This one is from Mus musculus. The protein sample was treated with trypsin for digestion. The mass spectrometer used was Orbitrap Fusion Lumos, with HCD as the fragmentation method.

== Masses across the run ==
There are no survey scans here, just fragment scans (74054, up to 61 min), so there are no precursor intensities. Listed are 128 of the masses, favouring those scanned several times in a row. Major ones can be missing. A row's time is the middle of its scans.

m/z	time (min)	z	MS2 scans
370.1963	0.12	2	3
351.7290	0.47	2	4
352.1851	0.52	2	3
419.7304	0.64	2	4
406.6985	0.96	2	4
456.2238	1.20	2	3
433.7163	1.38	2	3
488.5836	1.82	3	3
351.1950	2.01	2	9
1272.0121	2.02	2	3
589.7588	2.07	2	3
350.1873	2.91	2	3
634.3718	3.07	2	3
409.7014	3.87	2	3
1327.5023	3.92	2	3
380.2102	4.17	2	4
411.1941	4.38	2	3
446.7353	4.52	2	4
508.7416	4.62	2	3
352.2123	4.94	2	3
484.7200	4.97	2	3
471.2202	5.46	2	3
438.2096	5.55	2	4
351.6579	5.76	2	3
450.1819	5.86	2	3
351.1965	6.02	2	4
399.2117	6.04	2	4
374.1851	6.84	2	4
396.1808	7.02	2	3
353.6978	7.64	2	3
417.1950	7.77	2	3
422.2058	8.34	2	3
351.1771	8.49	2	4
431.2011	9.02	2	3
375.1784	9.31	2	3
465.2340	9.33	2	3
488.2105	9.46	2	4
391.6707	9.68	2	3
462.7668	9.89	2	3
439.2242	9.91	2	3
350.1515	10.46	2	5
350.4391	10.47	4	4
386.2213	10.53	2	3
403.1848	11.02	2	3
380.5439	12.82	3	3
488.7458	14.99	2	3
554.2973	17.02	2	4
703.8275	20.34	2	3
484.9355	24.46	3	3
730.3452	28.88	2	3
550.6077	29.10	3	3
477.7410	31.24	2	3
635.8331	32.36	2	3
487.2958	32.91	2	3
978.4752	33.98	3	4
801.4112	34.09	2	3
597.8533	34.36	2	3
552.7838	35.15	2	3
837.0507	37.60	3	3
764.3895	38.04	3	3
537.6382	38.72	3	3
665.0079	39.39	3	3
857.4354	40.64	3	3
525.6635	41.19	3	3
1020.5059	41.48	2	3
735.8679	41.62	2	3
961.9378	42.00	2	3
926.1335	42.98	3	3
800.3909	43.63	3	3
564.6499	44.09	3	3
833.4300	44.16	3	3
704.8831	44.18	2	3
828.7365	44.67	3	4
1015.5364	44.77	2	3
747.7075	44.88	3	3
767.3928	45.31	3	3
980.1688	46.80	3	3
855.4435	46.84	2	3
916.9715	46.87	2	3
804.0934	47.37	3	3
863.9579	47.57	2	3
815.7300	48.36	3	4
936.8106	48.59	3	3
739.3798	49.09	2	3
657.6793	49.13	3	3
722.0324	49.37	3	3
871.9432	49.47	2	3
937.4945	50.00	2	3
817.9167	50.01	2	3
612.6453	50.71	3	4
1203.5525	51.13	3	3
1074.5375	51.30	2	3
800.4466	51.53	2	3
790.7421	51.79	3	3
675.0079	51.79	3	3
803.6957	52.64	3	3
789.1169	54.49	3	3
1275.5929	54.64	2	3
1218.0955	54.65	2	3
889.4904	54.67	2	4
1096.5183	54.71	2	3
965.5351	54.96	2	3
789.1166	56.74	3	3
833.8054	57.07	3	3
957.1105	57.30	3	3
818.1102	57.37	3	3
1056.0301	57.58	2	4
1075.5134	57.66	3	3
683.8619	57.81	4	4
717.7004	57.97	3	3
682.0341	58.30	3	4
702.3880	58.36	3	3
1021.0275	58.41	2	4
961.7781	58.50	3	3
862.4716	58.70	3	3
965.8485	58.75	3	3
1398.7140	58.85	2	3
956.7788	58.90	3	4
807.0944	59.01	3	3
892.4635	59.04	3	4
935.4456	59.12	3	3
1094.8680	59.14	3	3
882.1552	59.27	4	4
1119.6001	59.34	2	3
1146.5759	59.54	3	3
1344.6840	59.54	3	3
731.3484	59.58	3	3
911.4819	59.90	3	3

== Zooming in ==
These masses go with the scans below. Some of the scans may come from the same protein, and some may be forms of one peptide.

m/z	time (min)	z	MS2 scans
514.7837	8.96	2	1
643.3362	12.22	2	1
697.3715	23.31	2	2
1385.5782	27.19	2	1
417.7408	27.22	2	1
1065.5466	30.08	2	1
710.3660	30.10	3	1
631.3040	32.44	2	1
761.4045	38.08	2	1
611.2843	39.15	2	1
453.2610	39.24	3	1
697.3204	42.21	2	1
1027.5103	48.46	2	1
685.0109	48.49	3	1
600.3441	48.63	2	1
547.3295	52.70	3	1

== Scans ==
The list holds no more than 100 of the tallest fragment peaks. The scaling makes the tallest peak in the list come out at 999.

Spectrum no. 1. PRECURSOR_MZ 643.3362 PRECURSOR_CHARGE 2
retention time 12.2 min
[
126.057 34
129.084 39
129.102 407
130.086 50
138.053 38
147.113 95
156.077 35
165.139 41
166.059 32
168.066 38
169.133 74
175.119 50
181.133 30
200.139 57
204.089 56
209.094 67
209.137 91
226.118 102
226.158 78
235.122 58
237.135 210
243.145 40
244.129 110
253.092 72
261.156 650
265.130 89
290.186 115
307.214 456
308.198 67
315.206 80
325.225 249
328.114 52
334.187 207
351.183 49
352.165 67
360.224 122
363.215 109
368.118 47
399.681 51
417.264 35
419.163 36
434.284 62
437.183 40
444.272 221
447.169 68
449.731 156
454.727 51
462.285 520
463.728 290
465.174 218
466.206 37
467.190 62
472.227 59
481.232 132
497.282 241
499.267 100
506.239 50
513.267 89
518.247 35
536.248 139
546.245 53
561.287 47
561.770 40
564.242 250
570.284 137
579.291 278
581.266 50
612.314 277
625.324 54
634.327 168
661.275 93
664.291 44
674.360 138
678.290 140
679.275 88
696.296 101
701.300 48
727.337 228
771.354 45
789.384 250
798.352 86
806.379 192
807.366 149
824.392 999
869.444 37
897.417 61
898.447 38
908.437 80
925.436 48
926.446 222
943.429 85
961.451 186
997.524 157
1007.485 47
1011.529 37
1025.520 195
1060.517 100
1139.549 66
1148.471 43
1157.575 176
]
Peptide matches:
#1 KPVHPN[Deamidated]DHVNK: 0.99
From: Fumarate hydratase, mitochondrial (Fh, P97807)
Peaks accounted for:
m/z 147.113: y1
m/z 261.156: y2
m/z 360.224: y3
m/z 497.282: y4
m/z 612.314: y5
m/z 727.337: y6
m/z 824.392: y7
m/z 961.451: y8
m/z 481.232: y8++
m/z 1060.517: y9
m/z 1157.575: y10
m/z 579.291: y10++
m/z 226.158: b2
m/z 325.225: b3
m/z 462.285: b4
m/z 674.360: b6
m/z 789.384: b7
m/z 926.446: b8
m/z 463.728: b8++
m/z 1025.520: b9
m/z 513.267: b9++
m/z 1139.549: b10
m/z 570.284: b10++
m/z 129.102: y1-H2O
m/z 130.086: y1-NH3
m/z 243.145: y2-H2O
m/z 244.129: y2-NH3
m/z 806.379: y7-H2O
m/z 807.366: y7-NH3
m/z 943.429: y8-H2O
m/z 472.227: y8-H2O++
m/z 307.214: b3-H2O
m/z 308.198: b3-NH3
m/z 444.272: b4-H2O
m/z 908.437: b8-H2O
m/z 454.727: b8-H2O++
m/z 561.287: b10-H2O++
m/z 561.770: b10-NH3++
m/z 997.524: a9
m/z 634.327: p-H2O++
m/z 237.135: int(VH)
m/z 253.092: int(DH)
m/z 328.114: int(PN[Deamidated]D)
m/z 334.187: int(PVH)
m/z 352.165: int(DHV)
m/z 368.118: int(N[Deamidated]DH)
m/z 465.174: int(HPN[Deamidated]D)
m/z 466.206: int(DHVN)
m/z 467.190: int(N[Deamidated]DHV)
m/z 564.242: int(PN[Deamidated]DHV)
m/z 678.290: int(PN[Deamidated]DHVN)

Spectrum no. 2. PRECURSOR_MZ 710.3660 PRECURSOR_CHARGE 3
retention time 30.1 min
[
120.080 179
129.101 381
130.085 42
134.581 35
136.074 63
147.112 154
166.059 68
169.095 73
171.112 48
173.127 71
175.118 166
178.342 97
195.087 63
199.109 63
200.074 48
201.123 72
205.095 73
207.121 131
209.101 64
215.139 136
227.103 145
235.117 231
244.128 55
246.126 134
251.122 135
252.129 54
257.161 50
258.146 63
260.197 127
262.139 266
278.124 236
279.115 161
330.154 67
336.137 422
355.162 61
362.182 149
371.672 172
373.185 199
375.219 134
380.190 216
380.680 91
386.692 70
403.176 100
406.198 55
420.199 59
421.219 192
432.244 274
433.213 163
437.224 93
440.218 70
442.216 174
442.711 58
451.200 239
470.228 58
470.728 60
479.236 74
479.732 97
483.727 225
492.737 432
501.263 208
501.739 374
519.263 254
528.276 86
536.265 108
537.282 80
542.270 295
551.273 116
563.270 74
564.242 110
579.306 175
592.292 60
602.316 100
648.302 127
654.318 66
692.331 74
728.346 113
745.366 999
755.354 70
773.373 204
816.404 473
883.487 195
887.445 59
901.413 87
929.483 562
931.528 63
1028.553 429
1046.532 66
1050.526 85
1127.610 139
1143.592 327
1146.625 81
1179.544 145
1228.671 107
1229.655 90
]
Peptide matches:
#1 ELHAQGHQTVVLAPEVNMR: 0.99
From: UDP-glucuronosyltransferase (Ugt1a5, B2RT14)
Peaks accounted for:
m/z 175.118: y1
m/z 420.199: y3
m/z 519.263: y4
m/z 648.302: y5
m/z 745.366: y6
m/z 373.185: y6++
m/z 816.404: y7
m/z 929.483: y8
m/z 1028.553: y9
m/z 1127.610: y10
m/z 1228.671: y11
m/z 380.190: b3
m/z 773.373: b7
m/z 901.413: b8
m/z 501.739: b9++
m/z 551.273: b10++
m/z 403.176: y3-NH3
m/z 728.346: y6-NH3
m/z 362.182: b3-H2O
m/z 433.213: b4-H2O
m/z 755.354: b7-H2O
m/z 442.216: b8-H2O++
m/z 442.711: b8-NH3++
m/z 492.737: b9-H2O++
m/z 542.270: b10-H2O++
m/z 592.292: b11-NH3++
m/z 215.139: a2
m/z 169.095: int(AP)
m/z 173.127: int(TV-CO)
m/z 195.087: int(GH)
m/z 199.109: int(PE-CO)
m/z 201.123: int(TV)
m/z 209.101: int(HA)
m/z 227.103: int(PE)
m/z 451.200: int(QGHQ)

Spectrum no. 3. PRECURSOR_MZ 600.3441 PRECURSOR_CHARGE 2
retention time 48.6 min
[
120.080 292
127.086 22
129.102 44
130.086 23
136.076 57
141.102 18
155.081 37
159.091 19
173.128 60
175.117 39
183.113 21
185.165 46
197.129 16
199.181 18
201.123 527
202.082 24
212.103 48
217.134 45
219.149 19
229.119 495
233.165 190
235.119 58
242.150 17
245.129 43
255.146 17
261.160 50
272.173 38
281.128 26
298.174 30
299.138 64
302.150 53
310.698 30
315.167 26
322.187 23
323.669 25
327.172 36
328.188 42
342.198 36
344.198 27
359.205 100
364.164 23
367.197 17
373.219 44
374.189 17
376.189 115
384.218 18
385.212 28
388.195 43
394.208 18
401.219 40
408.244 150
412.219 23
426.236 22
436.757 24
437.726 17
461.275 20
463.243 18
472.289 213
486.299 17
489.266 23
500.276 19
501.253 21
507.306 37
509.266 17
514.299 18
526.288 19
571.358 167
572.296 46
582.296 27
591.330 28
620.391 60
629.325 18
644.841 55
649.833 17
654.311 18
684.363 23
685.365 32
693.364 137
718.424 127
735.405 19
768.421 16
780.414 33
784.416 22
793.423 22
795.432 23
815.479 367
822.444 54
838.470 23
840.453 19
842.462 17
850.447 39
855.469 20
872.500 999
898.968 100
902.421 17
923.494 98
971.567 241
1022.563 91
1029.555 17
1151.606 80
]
Peptide matches:
#1 DLVGPFVLSPR: 0.99
From: NAD-dependent protein deacetylase sirtuin-3 (Sirt3, Q8R104)
Peaks accounted for:
m/z 175.117: y1
m/z 272.173: y2
m/z 359.205: y3
m/z 472.289: y4
m/z 571.358: y5
m/z 718.424: y6
m/z 815.479: y7
m/z 408.244: y7++
m/z 872.500: y8
m/z 436.757: y8++
m/z 971.567: y9
m/z 229.119: b2
m/z 328.188: b3
m/z 385.212: b4
m/z 629.325: b6
m/z 255.146: y2-NH3
m/z 855.469: y8-NH3
m/z 367.197: b4-H2O
m/z 201.123: a2
m/z 127.086: int(GP-CO)
m/z 155.081: int(GP)
m/z 217.134: int(PF-CO)
m/z 245.129: int(PF)
m/z 302.150: int(GPF)
m/z 344.198: int(PFV)
m/z 401.219: int(VGPF)
m/z 120.080: Imm-F

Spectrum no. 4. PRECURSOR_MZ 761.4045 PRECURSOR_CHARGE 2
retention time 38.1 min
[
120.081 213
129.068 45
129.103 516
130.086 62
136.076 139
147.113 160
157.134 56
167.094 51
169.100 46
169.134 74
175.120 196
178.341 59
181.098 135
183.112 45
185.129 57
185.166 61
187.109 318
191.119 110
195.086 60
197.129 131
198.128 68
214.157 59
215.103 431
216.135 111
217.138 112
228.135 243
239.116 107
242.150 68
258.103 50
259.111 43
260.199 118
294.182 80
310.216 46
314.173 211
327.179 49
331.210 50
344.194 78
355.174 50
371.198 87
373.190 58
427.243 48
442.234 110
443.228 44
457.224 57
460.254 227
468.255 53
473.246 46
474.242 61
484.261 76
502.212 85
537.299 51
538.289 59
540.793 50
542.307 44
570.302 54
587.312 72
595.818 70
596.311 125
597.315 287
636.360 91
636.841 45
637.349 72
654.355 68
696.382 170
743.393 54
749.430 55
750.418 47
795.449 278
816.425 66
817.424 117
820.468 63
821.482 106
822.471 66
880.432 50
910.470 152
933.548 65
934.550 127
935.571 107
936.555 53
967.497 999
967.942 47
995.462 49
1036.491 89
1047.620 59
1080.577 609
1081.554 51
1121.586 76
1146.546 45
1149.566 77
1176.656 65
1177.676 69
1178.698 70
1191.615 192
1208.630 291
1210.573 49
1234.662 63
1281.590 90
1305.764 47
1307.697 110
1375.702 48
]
Peptide matches:
#1 DVVQLGDVVHGVER: 0.99
From: NAD-dependent protein deacetylase sirtuin-3 (Sirt3, Q8R104)
Peaks accounted for:
m/z 175.120: y1
m/z 460.254: y4
m/z 597.315: y5
m/z 696.382: y6
m/z 795.449: y7
m/z 910.470: y8
m/z 967.497: y9
m/z 1080.577: y10
m/z 540.793: y10++
m/z 1208.630: y11
m/z 1307.697: y12
m/z 654.355: y12++
m/z 215.103: b2
m/z 314.173: b3
m/z 442.234: b4
m/z 443.228: y4-NH3
m/z 1191.615: y11-NH3
m/z 595.818: y11-H2O++
m/z 596.311: y11-NH3++
m/z 537.299: b5-H2O
m/z 538.289: b5-NH3
m/z 187.109: a2
m/z 167.094: int(HG-CO)
m/z 195.086: int(HG)
m/z 214.157: int(QL-CO)
m/z 228.135: int(VQ)
m/z 242.150: int(QL)

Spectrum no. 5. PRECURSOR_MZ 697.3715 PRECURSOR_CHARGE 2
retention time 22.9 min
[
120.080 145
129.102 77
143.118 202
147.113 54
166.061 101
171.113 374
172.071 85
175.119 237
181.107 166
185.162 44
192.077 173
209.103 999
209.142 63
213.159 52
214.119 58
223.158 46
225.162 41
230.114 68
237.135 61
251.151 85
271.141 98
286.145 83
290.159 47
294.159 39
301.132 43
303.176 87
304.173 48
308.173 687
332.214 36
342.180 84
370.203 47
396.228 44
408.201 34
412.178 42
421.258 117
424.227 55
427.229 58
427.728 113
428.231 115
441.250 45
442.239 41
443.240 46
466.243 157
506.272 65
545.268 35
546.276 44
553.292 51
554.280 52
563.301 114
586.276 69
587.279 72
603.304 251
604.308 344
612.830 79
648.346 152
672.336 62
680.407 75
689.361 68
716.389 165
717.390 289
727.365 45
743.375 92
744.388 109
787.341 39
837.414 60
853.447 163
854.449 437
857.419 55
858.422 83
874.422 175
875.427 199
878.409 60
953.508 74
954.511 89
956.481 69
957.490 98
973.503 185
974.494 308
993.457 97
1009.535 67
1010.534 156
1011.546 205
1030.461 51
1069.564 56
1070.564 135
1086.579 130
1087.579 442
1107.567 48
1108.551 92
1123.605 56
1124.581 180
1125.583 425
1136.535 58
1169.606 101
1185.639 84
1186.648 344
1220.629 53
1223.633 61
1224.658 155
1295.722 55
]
Peptide matches:
#1 VAVN[Deamidated]GVHLHYQR: 0.75
From: Serine hydrolase BPHL (Bphl, Q8R164), if the peptide is right
Peaks accounted for:
m/z 175.119: y1
m/z 303.176: y2
m/z 466.243: y3
m/z 603.304: y4
m/z 716.389: y5
m/z 853.447: y6
m/z 427.229: y6++
m/z 1009.535: y8
m/z 1124.581: y9
m/z 1223.633: y10
m/z 171.113: b2
m/z 396.228: b8++
m/z 546.276: b10++
m/z 586.276: y4-NH3
m/z 554.280: y9-NH3++
m/z 424.227: b5-H2O
m/z 143.118: a2

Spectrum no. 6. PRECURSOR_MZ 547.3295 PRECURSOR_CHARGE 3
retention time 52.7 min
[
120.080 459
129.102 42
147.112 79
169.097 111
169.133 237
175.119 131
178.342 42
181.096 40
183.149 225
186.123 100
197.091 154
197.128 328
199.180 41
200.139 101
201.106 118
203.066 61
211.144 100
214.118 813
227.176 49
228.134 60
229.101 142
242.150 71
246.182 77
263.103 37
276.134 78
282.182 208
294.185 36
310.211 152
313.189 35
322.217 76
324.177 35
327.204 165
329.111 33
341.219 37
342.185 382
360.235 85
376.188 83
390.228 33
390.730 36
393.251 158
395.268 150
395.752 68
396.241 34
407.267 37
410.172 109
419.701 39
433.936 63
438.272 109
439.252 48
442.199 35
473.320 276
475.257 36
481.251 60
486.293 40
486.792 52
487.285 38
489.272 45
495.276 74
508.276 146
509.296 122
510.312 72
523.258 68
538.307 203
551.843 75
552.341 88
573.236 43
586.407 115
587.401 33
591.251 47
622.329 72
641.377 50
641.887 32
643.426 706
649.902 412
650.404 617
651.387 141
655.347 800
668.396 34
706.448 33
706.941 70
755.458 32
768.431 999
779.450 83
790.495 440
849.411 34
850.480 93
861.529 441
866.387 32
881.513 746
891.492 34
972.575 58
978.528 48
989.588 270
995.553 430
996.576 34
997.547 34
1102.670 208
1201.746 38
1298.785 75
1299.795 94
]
Peptide matches:
#1 MPIPVIQAFGILK[Carbamidomethyl]R: 0.90
From: Fumarate hydratase, mitochondrial (Fh, P97807)
Peaks accounted for:
m/z 175.119: y1
m/z 360.235: y2
m/z 473.320: y3
m/z 586.407: y4
m/z 643.426: y5
m/z 322.217: y5++
m/z 790.495: y6
m/z 395.752: y6++
m/z 861.529: y7
m/z 989.588: y8
m/z 1102.670: y9
m/z 551.843: y9++
m/z 1201.746: y10
m/z 1298.785: y11
m/z 649.902: y11++
m/z 706.448: y12++
m/z 229.101: b2
m/z 342.185: b3
m/z 538.307: b5
m/z 651.387: b6
m/z 779.450: b7
m/z 850.480: b8
m/z 997.547: b9
m/z 972.575: y8-NH3
m/z 486.792: y8-NH3++
m/z 641.377: y11-NH3++
m/z 324.177: b3-H2O
m/z 201.106: a2
m/z 510.312: a5
m/z 276.134: int(AFG)
m/z 310.211: int(IPV)
m/z 313.189: int(IQA)
m/z 341.219: int(VIQ)
m/z 407.267: int(PIPV)
m/z 438.272: int(PVIQ)
m/z 120.080: Imm-F
m/z 552.341: y9++ isotope
m/z 650.404: y11++ isotope
m/z 1299.795: y11 isotope

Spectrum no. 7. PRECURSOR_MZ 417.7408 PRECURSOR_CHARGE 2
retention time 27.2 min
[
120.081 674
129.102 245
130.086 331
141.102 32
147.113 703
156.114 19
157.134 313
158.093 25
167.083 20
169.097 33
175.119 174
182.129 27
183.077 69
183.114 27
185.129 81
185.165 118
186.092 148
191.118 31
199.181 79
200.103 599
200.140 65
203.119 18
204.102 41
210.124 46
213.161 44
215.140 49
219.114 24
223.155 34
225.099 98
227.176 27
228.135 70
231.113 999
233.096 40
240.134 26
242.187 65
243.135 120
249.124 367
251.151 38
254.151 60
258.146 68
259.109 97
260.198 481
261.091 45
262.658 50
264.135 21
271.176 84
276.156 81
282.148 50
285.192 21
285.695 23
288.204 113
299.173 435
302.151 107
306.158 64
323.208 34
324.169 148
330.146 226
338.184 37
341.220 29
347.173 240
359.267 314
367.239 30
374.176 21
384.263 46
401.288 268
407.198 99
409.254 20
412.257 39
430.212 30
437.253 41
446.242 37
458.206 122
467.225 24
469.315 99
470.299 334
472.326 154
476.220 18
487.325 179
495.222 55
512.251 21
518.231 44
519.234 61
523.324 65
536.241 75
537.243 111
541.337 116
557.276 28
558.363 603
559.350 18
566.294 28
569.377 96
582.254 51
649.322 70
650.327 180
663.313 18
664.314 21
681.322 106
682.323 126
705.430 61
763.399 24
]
Peptide matches:
#1 EFAQVIK: 0.99
From: Fumarate hydratase, mitochondrial (Fh, P97807)
Peaks accounted for:
m/z 147.113: y1
m/z 260.198: y2
m/z 359.267: y3
m/z 487.325: y4
m/z 558.363: y5
m/z 705.430: y6
m/z 476.220: b4
m/z 129.102: y1-H2O
m/z 130.086: y1-NH3
m/z 242.187: y2-H2O
m/z 469.315: y4-H2O
m/z 470.299: y4-NH3
m/z 541.337: y5-NH3
m/z 259.109: b2-H2O
m/z 330.146: b3-H2O
m/z 458.206: b4-H2O
m/z 557.276: b5-H2O
m/z 249.124: a2
m/z 299.173: int(AQV)
m/z 341.220: int(QVI)
m/z 347.173: int(FAQ)
m/z 412.257: int(AQVI)
m/z 446.242: int(FAQV)
m/z 120.081: Imm-F
Another precursor seems to contribute: VSHIEDPALIR (3+), giving y1 175.119, y2 288.204, b3 324.169, y3 401.288, b4 437.253, y4 472.326, b5 566.294, y5 569.377, b6 681.322

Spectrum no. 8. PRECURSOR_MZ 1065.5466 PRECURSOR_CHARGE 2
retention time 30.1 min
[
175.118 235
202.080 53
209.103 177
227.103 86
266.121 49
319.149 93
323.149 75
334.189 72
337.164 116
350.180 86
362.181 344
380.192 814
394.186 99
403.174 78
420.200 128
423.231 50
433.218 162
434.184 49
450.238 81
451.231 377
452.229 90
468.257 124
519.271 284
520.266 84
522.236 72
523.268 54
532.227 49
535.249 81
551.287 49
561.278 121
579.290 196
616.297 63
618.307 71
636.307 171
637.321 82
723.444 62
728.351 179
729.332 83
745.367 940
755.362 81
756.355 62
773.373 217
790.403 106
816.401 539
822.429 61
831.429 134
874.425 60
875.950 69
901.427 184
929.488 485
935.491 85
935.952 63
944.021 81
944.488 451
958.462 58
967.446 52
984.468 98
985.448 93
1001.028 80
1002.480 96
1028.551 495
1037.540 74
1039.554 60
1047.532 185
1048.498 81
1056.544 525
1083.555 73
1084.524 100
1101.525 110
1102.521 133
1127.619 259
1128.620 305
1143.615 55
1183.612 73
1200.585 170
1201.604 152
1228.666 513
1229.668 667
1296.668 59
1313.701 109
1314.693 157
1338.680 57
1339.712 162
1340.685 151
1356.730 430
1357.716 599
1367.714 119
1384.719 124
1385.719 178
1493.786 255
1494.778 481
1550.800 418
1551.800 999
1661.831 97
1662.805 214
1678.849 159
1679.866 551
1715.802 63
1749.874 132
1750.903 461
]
Against scan 2, this peptide measures about 1.00 Da heavier. The peaks in common include that scan's y3, y4, y6, y7, y8, y9, y10 and y11.
Peptide matches:
#1 ELHAQGHQ[Deamidated]TVVLAPEVNMR: 0.90
From: UDP-glucuronosyltransferase (Ugt1a5, B2RT14)
Peaks accounted for:
m/z 175.118: y1
m/z 420.200: y3
m/z 519.271: y4
m/z 745.367: y6
m/z 816.401: y7
m/z 929.488: y8
m/z 1028.551: y9
m/z 1127.619: y10
m/z 1228.666: y11
m/z 1357.716: y12
m/z 1494.778: y13
m/z 1551.800: y14
m/z 1679.866: y15
m/z 1750.903: y16
m/z 875.950: y16++
m/z 944.488: y17++
m/z 1001.028: y18++
m/z 380.192: b3
m/z 451.231: b4
m/z 579.290: b5
m/z 636.307: b6
m/z 773.373: b7
m/z 1102.521: b10
m/z 1201.604: b11
m/z 1314.693: b12
m/z 1385.719: b13
m/z 403.174: y3-NH3
m/z 728.351: y6-NH3
m/z 1339.712: y12-H2O
m/z 1340.685: y12-NH3
m/z 1661.831: y15-H2O
m/z 1662.805: y15-NH3
m/z 831.429: y15-H2O++
m/z 935.491: y17-H2O++
m/z 935.952: y17-NH3++
m/z 362.181: b3-H2O
m/z 433.218: b4-H2O
m/z 561.278: b5-H2O
m/z 618.307: b6-H2O
m/z 755.362: b7-H2O
m/z 756.355: b7-NH3
m/z 985.448: b9-H2O
m/z 1084.524: b10-H2O
m/z 1296.668: b12-H2O
m/z 1367.714: b13-H2O
m/z 1056.544: p-H2O++
m/z 209.103: int(HA)
m/z 227.103: int(PE)
m/z 323.149: int(QGH)
m/z 337.164: int(HAQ)
m/z 394.186: int(HAQG)
m/z 1128.620: y10 isotope
m/z 1229.668: y11 isotope

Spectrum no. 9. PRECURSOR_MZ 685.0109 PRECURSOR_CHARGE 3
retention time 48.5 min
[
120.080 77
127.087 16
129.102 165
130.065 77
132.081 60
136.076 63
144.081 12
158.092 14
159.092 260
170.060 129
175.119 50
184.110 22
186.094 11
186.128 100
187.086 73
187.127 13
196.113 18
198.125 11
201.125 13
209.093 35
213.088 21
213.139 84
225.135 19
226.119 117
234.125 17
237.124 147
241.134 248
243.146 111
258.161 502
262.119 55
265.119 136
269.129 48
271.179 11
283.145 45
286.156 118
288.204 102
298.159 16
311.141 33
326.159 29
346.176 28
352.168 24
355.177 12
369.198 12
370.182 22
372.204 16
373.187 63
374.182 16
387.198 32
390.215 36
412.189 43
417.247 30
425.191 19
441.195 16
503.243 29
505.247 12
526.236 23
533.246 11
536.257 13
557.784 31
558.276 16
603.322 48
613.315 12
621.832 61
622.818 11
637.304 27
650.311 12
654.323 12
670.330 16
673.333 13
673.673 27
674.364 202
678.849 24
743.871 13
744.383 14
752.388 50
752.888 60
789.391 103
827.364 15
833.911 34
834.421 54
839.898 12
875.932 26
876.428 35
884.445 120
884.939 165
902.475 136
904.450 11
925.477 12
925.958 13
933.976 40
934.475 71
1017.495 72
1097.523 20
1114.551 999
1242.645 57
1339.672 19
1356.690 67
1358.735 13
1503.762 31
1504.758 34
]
Peptide matches:
#1 WVTYFNKPDIDAWELR: 0.99
From: Cytochrome c oxidase subunit 5A, mitochondrial (Cox5a, P12787)
Peaks accounted for:
m/z 175.119: y1
m/z 288.204: y2
m/z 417.247: y3
m/z 603.322: y4
m/z 674.364: y5
m/z 789.391: y6
m/z 902.475: y7
m/z 1017.495: y8
m/z 1114.551: y9
m/z 557.784: y9++
m/z 1242.645: y10
m/z 621.832: y10++
m/z 1356.690: y11
m/z 678.849: y11++
m/z 1503.762: y12
m/z 752.388: y12++
m/z 833.911: y13++
m/z 884.445: y14++
m/z 933.976: y15++
m/z 286.156: b2
m/z 387.198: b3
m/z 158.092: y1-NH3
m/z 271.179: y2-NH3
m/z 1097.523: y9-NH3
m/z 613.315: y10-NH3++
m/z 1339.672: y11-NH3
m/z 670.330: y11-NH3++
m/z 743.871: y12-NH3++
m/z 875.932: y14-NH3++
m/z 925.477: y15-NH3++
m/z 369.198: b3-H2O
m/z 258.161: a2
m/z 201.125: int(VT)
m/z 213.088: int(PD)
m/z 234.125: int(FN-CO)
m/z 237.124: int(TY-CO)
m/z 243.146: int(NK)
m/z 262.119: int(FN)
m/z 265.119: int(TY)
m/z 283.145: int(YF-CO)
m/z 311.141: int(YF)
m/z 390.215: int(FNK)
m/z 412.189: int(TYF)
m/z 120.080: Imm-F
m/z 136.076: Imm-Y
m/z 159.092: Imm-W
m/z 752.888: y12++ isotope
m/z 876.428: y14-NH3++ isotope
m/z 884.939: y14++ isotope
m/z 934.475: y15++ isotope
m/z 1504.758: y12 isotope

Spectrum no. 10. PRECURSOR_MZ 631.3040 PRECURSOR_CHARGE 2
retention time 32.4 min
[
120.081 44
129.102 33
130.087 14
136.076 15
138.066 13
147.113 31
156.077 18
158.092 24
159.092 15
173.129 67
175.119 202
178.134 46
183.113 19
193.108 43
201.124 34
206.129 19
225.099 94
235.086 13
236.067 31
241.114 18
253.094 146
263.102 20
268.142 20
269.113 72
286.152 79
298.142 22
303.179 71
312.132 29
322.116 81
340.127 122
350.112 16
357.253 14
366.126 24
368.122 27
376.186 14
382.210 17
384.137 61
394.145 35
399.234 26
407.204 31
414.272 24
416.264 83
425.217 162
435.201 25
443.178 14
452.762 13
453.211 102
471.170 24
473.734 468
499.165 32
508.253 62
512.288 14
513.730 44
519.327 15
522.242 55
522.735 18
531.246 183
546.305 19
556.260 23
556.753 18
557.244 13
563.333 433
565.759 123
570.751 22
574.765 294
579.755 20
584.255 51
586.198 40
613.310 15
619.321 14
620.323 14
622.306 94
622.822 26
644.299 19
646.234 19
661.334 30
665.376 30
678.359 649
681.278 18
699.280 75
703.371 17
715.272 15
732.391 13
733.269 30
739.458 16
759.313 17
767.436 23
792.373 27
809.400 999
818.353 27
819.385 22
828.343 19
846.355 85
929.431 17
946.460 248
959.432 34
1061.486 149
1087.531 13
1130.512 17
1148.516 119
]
Peptide matches:
#1 LSDHMDFLQR: 0.99
From: UDP-glucuronosyltransferase (Ugt1a5, B2RT14)
Peaks accounted for:
m/z 175.119: y1
m/z 303.179: y2
m/z 416.264: y3
m/z 563.333: y4
m/z 678.359: y5
m/z 809.400: y6
m/z 946.460: y7
m/z 473.734: y7++
m/z 1061.486: y8
m/z 531.246: y8++
m/z 1148.516: y9
m/z 574.765: y9++
m/z 201.124: b2
m/z 453.211: b4
m/z 584.255: b5
m/z 699.280: b6
m/z 846.355: b7
m/z 959.432: b8
m/z 158.092: y1-NH3
m/z 286.152: y2-NH3
m/z 399.234: y3-NH3
m/z 546.305: y4-NH3
m/z 661.334: y5-NH3
m/z 792.373: y6-NH3
m/z 929.431: y7-NH3
m/z 522.242: y8-H2O++
m/z 522.735: y8-NH3++
m/z 1130.512: y9-H2O
m/z 565.759: y9-H2O++
m/z 183.113: b2-H2O
m/z 298.142: b3-H2O
m/z 435.201: b4-H2O
m/z 828.343: b7-H2O
m/z 173.129: a2
m/z 425.217: a4
m/z 556.260: a5
m/z 818.353: a7
m/z 622.306: p-H2O++
m/z 225.099: int(DH-CO)
m/z 253.094: int(DH)
m/z 263.102: int(DF)
m/z 322.116: int(SDH-H2O)
m/z 340.127: int(SDH)
m/z 376.186: int(DFL)
m/z 384.137: int(DHM)
m/z 394.145: int(MDF)
m/z 471.170: int(SDHM)
m/z 499.165: int(DHMD)
m/z 120.081: Imm-F

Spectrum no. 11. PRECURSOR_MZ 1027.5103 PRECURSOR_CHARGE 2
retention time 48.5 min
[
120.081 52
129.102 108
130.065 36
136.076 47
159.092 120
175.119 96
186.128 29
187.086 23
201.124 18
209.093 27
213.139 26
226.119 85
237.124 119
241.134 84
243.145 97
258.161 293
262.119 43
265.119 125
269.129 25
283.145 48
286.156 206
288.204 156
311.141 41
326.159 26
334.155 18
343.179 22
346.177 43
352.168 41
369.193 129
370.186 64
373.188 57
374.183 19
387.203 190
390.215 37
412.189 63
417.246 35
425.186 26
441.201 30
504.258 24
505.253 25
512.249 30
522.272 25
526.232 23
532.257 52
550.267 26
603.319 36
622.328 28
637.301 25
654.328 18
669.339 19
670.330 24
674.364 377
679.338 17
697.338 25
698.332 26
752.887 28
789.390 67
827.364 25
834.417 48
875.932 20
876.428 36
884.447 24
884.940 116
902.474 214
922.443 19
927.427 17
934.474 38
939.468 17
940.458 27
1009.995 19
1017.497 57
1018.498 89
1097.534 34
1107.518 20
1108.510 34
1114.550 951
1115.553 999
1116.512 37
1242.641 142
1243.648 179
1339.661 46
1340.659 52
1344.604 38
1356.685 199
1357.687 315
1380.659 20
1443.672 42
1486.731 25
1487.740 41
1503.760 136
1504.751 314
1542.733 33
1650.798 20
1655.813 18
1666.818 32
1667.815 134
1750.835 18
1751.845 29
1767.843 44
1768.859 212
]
Compared with scan 9, the neutral mass is about 1.00 Da heavier. Shared peaks include that scan's y3, y4, y5, y6, y7, y8, y9 and y10. Moved by the same mass, divided by the ion's charge: scan 9's y11 to 1357.687, y11++ to 679.338, y12 to 1504.751, y12++ to 752.887, y13++ to 834.417.
Peptide matches:
#1 WVTYFN[Deamidated]KPDIDAWELR: 0.80
From: Cytochrome c oxidase subunit 5A, mitochondrial (Cox5a, P12787), if the peptide is right
Peaks accounted for:
m/z 175.119: y1
m/z 288.204: y2
m/z 417.246: y3
m/z 603.319: y4
m/z 674.364: y5
m/z 789.390: y6
m/z 902.474: y7
m/z 1017.497: y8
m/z 1114.550: y9
m/z 1242.641: y10
m/z 1357.687: y11
m/z 679.338: y11++
m/z 1504.751: y12
m/z 752.887: y12++
m/z 1667.815: y13
m/z 834.417: y13++
m/z 1768.859: y14
m/z 884.940: y14++
m/z 934.474: y15++
m/z 286.156: b2
m/z 387.203: b3
m/z 550.267: b4
m/z 697.338: b5
m/z 940.458: b7
m/z 1380.659: b11
m/z 1097.534: y9-NH3
m/z 1339.661: y11-H2O
m/z 1340.659: y11-NH3
m/z 670.330: y11-H2O++
m/z 1486.731: y12-H2O
m/z 1487.740: y12-NH3
m/z 1650.798: y13-NH3
m/z 1750.835: y14-H2O
m/z 1751.845: y14-NH3
m/z 875.932: y14-H2O++
m/z 876.428: y14-NH3++
m/z 369.193: b3-H2O
m/z 532.257: b4-H2O
m/z 922.443: b7-H2O
m/z 258.161: a2
m/z 522.272: a4
m/z 669.339: a5
m/z 1018.498: p-H2O++
m/z 201.124: int(VT)
m/z 237.124: int(TY-CO)
m/z 265.119: int(TY)
m/z 283.145: int(YF-CO)
m/z 311.141: int(YF)
m/z 412.189: int(TYF)
m/z 441.201: int(PDID)
m/z 120.081: Imm-F
m/z 136.076: Imm-Y
m/z 159.092: Imm-W
m/z 1115.553: y9 isotope
m/z 1243.648: y10 isotope

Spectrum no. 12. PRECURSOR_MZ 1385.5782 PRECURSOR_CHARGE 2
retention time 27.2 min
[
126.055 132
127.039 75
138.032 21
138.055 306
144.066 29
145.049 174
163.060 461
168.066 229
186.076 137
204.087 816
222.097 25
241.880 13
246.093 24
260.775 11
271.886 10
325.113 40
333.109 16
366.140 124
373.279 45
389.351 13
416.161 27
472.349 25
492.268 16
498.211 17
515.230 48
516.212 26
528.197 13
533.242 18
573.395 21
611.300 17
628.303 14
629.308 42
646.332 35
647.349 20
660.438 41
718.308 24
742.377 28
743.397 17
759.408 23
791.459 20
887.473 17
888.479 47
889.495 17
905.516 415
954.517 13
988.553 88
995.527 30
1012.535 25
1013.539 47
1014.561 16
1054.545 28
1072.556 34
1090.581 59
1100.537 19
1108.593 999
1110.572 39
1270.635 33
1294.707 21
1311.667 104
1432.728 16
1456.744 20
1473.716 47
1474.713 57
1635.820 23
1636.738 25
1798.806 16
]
Peptide matches:
#1 N[Glycan:HexNAc2Hex9]MSTVLLK: 0.90
From: UDP-glucuronosyltransferase (Ugt1a5, B2RT14)
Peaks accounted for:
m/z 373.279: y3
m/z 472.349: y4
m/z 573.395: y5
m/z 660.438: y6
m/z 791.459: y7
m/z 246.093: b2
m/z 533.242: b5
m/z 646.332: b6
m/z 759.408: b7
m/z 416.161: b4-H2O
m/z 515.230: b5-H2O
m/z 516.212: b5-NH3
m/z 628.303: b6-H2O
m/z 629.308: b6-NH3
m/z 742.377: b7-NH3
m/z 138.055: HexNAc fragment
m/z 144.066: HexNAc fragment
m/z 168.066: HexNAc-2H2O
m/z 186.076: HexNAc-H2O
m/z 204.087: HexNAc
m/z 366.140: HexHexNAc
m/z 528.197: Hex2HexNAc
m/z 905.516: Y0
m/z 1108.593: Y1
m/z 1311.667: Y2
m/z 1473.716: Y3
m/z 1474.713: Y3 isotope

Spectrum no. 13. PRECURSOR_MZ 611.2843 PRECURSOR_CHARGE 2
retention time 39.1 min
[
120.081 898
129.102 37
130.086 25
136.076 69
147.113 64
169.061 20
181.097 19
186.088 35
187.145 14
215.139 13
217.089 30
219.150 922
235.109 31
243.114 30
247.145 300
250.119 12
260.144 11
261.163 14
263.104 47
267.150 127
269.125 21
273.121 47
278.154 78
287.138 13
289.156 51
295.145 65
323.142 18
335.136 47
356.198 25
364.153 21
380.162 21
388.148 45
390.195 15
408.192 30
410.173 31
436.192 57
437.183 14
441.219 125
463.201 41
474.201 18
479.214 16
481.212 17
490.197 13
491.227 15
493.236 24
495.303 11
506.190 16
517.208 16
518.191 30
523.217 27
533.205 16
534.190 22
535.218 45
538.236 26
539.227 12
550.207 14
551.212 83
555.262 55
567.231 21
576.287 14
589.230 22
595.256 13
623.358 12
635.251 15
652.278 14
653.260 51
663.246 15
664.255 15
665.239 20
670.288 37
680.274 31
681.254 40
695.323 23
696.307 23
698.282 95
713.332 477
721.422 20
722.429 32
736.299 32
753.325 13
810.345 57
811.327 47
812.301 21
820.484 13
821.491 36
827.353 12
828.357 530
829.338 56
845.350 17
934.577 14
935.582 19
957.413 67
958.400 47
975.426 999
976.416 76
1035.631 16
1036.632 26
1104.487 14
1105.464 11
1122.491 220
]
Peptide matches:
#1 VFFDTGNYMK: 0.99
From: UDP-glucuronosyltransferase (Ugt1a5, B2RT14)
Peaks accounted for:
m/z 147.113: y1
m/z 278.154: y2
m/z 441.219: y3
m/z 555.262: y4
m/z 713.332: y6
m/z 828.357: y7
m/z 975.426: y8
m/z 1122.491: y9
m/z 247.145: b2
m/z 129.102: y1-H2O
m/z 130.086: y1-NH3
m/z 260.144: y2-H2O
m/z 538.236: y4-NH3
m/z 595.256: y5-NH3
m/z 695.323: y6-H2O
m/z 696.307: y6-NH3
m/z 810.345: y7-H2O
m/z 811.327: y7-NH3
m/z 957.413: y8-H2O
m/z 958.400: y8-NH3
m/z 479.214: y8-H2O++
m/z 1104.487: y9-H2O
m/z 1105.464: y9-NH3
m/z 491.227: b4-H2O
m/z 219.150: a2
m/z 235.109: int(FD-CO)
m/z 263.104: int(FD)
m/z 267.150: int(FF-CO)
m/z 273.121: int(TGN)
m/z 295.145: int(FF)
m/z 335.136: int(GNY)
m/z 364.153: int(FDT)
m/z 388.148: int(DTGN)
m/z 410.173: int(FFD)
m/z 120.081: Imm-F
m/z 136.076: Imm-Y

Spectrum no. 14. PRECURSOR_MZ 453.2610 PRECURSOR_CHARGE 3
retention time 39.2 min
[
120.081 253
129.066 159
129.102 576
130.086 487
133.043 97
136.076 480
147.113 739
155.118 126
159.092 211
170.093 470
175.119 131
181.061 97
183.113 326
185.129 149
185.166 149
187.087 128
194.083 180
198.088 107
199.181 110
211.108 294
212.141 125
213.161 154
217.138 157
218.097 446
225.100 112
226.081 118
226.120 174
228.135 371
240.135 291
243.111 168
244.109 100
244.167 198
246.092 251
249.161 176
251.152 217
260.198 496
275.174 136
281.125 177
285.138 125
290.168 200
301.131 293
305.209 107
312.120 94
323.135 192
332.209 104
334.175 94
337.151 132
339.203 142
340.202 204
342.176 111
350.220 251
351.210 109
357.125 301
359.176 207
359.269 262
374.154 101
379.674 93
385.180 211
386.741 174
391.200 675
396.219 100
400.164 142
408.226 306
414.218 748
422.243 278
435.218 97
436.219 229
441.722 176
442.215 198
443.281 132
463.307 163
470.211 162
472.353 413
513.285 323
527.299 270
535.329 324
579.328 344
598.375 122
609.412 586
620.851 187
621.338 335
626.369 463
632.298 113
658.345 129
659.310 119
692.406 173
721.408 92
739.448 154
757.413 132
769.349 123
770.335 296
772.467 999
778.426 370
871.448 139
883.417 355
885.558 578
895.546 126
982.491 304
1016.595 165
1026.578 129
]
Peptide matches:
#1 VQNMLYHLVLK: 0.99
From: UDP-glucuronosyltransferase (Ugt1a5, B2RT14)
Peaks accounted for:
m/z 147.113: y1
m/z 260.198: y2
m/z 359.269: y3
m/z 472.353: y4
m/z 609.412: y5
m/z 305.209: y5++
m/z 772.467: y6
m/z 386.741: y6++
m/z 885.558: y7
m/z 443.281: y7++
m/z 1016.595: y8
m/z 228.135: b2
m/z 342.176: b3
m/z 129.102: y1-H2O
m/z 130.086: y1-NH3
m/z 621.338: y10-NH3++
m/z 211.108: b2-NH3
m/z 982.491: b8-NH3
m/z 350.220: int(HLV)
m/z 359.176: int(NML)
m/z 414.218: int(LYH)
m/z 463.307: int(HLVL)
m/z 513.285: int(YHLV)
m/z 527.299: int(LYHL)
m/z 136.076: Imm-Y

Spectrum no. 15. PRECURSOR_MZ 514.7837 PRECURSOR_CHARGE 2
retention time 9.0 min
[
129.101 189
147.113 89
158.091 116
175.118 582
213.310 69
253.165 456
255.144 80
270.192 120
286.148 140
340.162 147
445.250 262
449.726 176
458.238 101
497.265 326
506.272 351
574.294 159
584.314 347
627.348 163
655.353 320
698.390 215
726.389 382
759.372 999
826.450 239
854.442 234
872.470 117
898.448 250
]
Peptide matches:
#1 LRGQEAAQR: 0.99
From: Nuclear mitotic apparatus protein 1 (Numa1, E9Q7G0)
Peaks accounted for:
m/z 175.118: y1
m/z 445.250: y4
m/z 574.294: y5
m/z 759.372: y7
m/z 458.238: y8++
m/z 270.192: b2
m/z 584.314: b5
m/z 655.353: b6
m/z 726.389: b7
m/z 854.442: b8
m/z 158.091: y1-NH3
m/z 286.148: y2-NH3
m/z 898.448: y8-NH3
m/z 449.726: y8-NH3++
m/z 253.165: b2-NH3
m/z 698.390: a7
m/z 826.450: a8
m/z 506.272: p-NH3++

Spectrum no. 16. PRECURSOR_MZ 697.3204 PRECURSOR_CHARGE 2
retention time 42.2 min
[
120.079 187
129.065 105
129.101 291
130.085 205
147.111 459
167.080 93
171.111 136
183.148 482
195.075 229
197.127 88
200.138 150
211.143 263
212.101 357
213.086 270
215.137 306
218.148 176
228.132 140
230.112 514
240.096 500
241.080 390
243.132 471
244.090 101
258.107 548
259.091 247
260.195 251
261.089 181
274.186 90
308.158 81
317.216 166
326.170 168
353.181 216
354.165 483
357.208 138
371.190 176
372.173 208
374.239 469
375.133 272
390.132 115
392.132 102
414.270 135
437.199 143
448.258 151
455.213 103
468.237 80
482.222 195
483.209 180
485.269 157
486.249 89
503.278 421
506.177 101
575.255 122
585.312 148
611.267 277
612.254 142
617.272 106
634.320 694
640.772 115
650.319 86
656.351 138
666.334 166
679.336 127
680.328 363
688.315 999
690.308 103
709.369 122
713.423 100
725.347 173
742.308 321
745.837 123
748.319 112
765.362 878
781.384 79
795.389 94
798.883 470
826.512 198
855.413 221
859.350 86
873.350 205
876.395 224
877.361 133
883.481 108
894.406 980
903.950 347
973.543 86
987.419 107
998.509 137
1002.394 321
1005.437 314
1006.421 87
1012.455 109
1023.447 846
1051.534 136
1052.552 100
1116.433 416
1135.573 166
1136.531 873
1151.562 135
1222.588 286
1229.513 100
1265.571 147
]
Peptide matches:
#1 QELEEMMENLK: 0.99
From: UDP-glucuronosyltransferase (Ugt1a5, B2RT14)
Peaks accounted for:
m/z 147.111: y1
m/z 260.195: y2
m/z 374.239: y3
m/z 503.278: y4
m/z 634.320: y5
m/z 765.362: y6
m/z 894.406: y7
m/z 1023.447: y8
m/z 1136.531: y9
m/z 1265.571: y10
m/z 258.107: b2
m/z 371.190: b3
m/z 129.101: y1-H2O
m/z 130.085: y1-NH3
m/z 357.208: y3-NH3
m/z 485.269: y4-H2O
m/z 486.249: y4-NH3
m/z 876.395: y7-H2O
m/z 1005.437: y8-H2O
m/z 1006.421: y8-NH3
m/z 240.096: b2-H2O
m/z 241.080: b2-NH3
m/z 353.181: b3-H2O
m/z 354.165: b3-NH3
m/z 482.222: b4-H2O
m/z 483.209: b4-NH3
m/z 611.267: b5-H2O
m/z 612.254: b5-NH3
m/z 742.308: b6-H2O
m/z 873.350: b7-H2O
m/z 1002.394: b8-H2O
m/z 1116.433: b9-H2O
m/z 1229.513: b10-H2O
m/z 230.112: a2
m/z 688.315: p-H2O++
m/z 200.138: int(NL-CO)
m/z 215.137: int(EL-CO)
m/z 228.132: int(NL)
m/z 243.132: int(EL)
m/z 244.090: int(EN)
m/z 259.091: int(EE)
m/z 261.089: int(EM)
m/z 372.173: int(ELE)
m/z 375.133: int(MEN)
m/z 390.132: int(EEM)
m/z 392.132: int(EMM)

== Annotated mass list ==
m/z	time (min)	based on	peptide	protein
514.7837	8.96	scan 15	LRGQEAAQR	Numa1
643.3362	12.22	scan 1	KPVHPN[Deamidated]DHVNK	Fh
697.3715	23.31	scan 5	VAVN[Deamidated]GVHLHYQR (uncertain)	Bphl, if the peptide is right
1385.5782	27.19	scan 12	N[Glycan:HexNAc2Hex9]MSTVLLK	Ugt1a5
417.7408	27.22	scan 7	EFAQVIK	Fh
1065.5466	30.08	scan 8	ELHAQGHQ[Deamidated]TVVLAPEVNMR	Ugt1a5
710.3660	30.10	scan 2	ELHAQGHQTVVLAPEVNMR	Ugt1a5
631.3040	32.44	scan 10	LSDHMDFLQR	Ugt1a5
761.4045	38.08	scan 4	DVVQLGDVVHGVER	Sirt3
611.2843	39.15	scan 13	VFFDTGNYMK	Ugt1a5
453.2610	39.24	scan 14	VQNMLYHLVLK	Ugt1a5
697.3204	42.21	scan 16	QELEEMMENLK	Ugt1a5
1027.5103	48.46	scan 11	WVTYFN[Deamidated]KPDIDAWELR (uncertain)	Cox5a, if the peptide is right
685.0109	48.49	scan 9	WVTYFNKPDIDAWELR	Cox5a
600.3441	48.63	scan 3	DLVGPFVLSPR	Sirt3
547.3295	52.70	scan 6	MPIPVIQAFGILK[Carbamidomethyl]R	Fh

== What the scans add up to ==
- Scans 1, 6 and 7: 3 peptides of Fumarate hydratase, mitochondrial (Fh, P97807). These scans cover residues 85-98, 170-180 and 221-227 of its 507 residues.
- Scans 2, 8, 10, 12, 13, 14 and 16: 6 peptides of UDP-glucuronosyltransferase (Ugt1a5, B2RT14). These scans cover residues 46-64, 83-103, 114-121 and 196-216 of its 529 residues.
- Scans 3 and 4: 2 peptides of NAD-dependent protein deacetylase sirtuin-3 (Sirt3, Q8R104). These scans cover residues 281-291 and 294-307 of its 334 residues.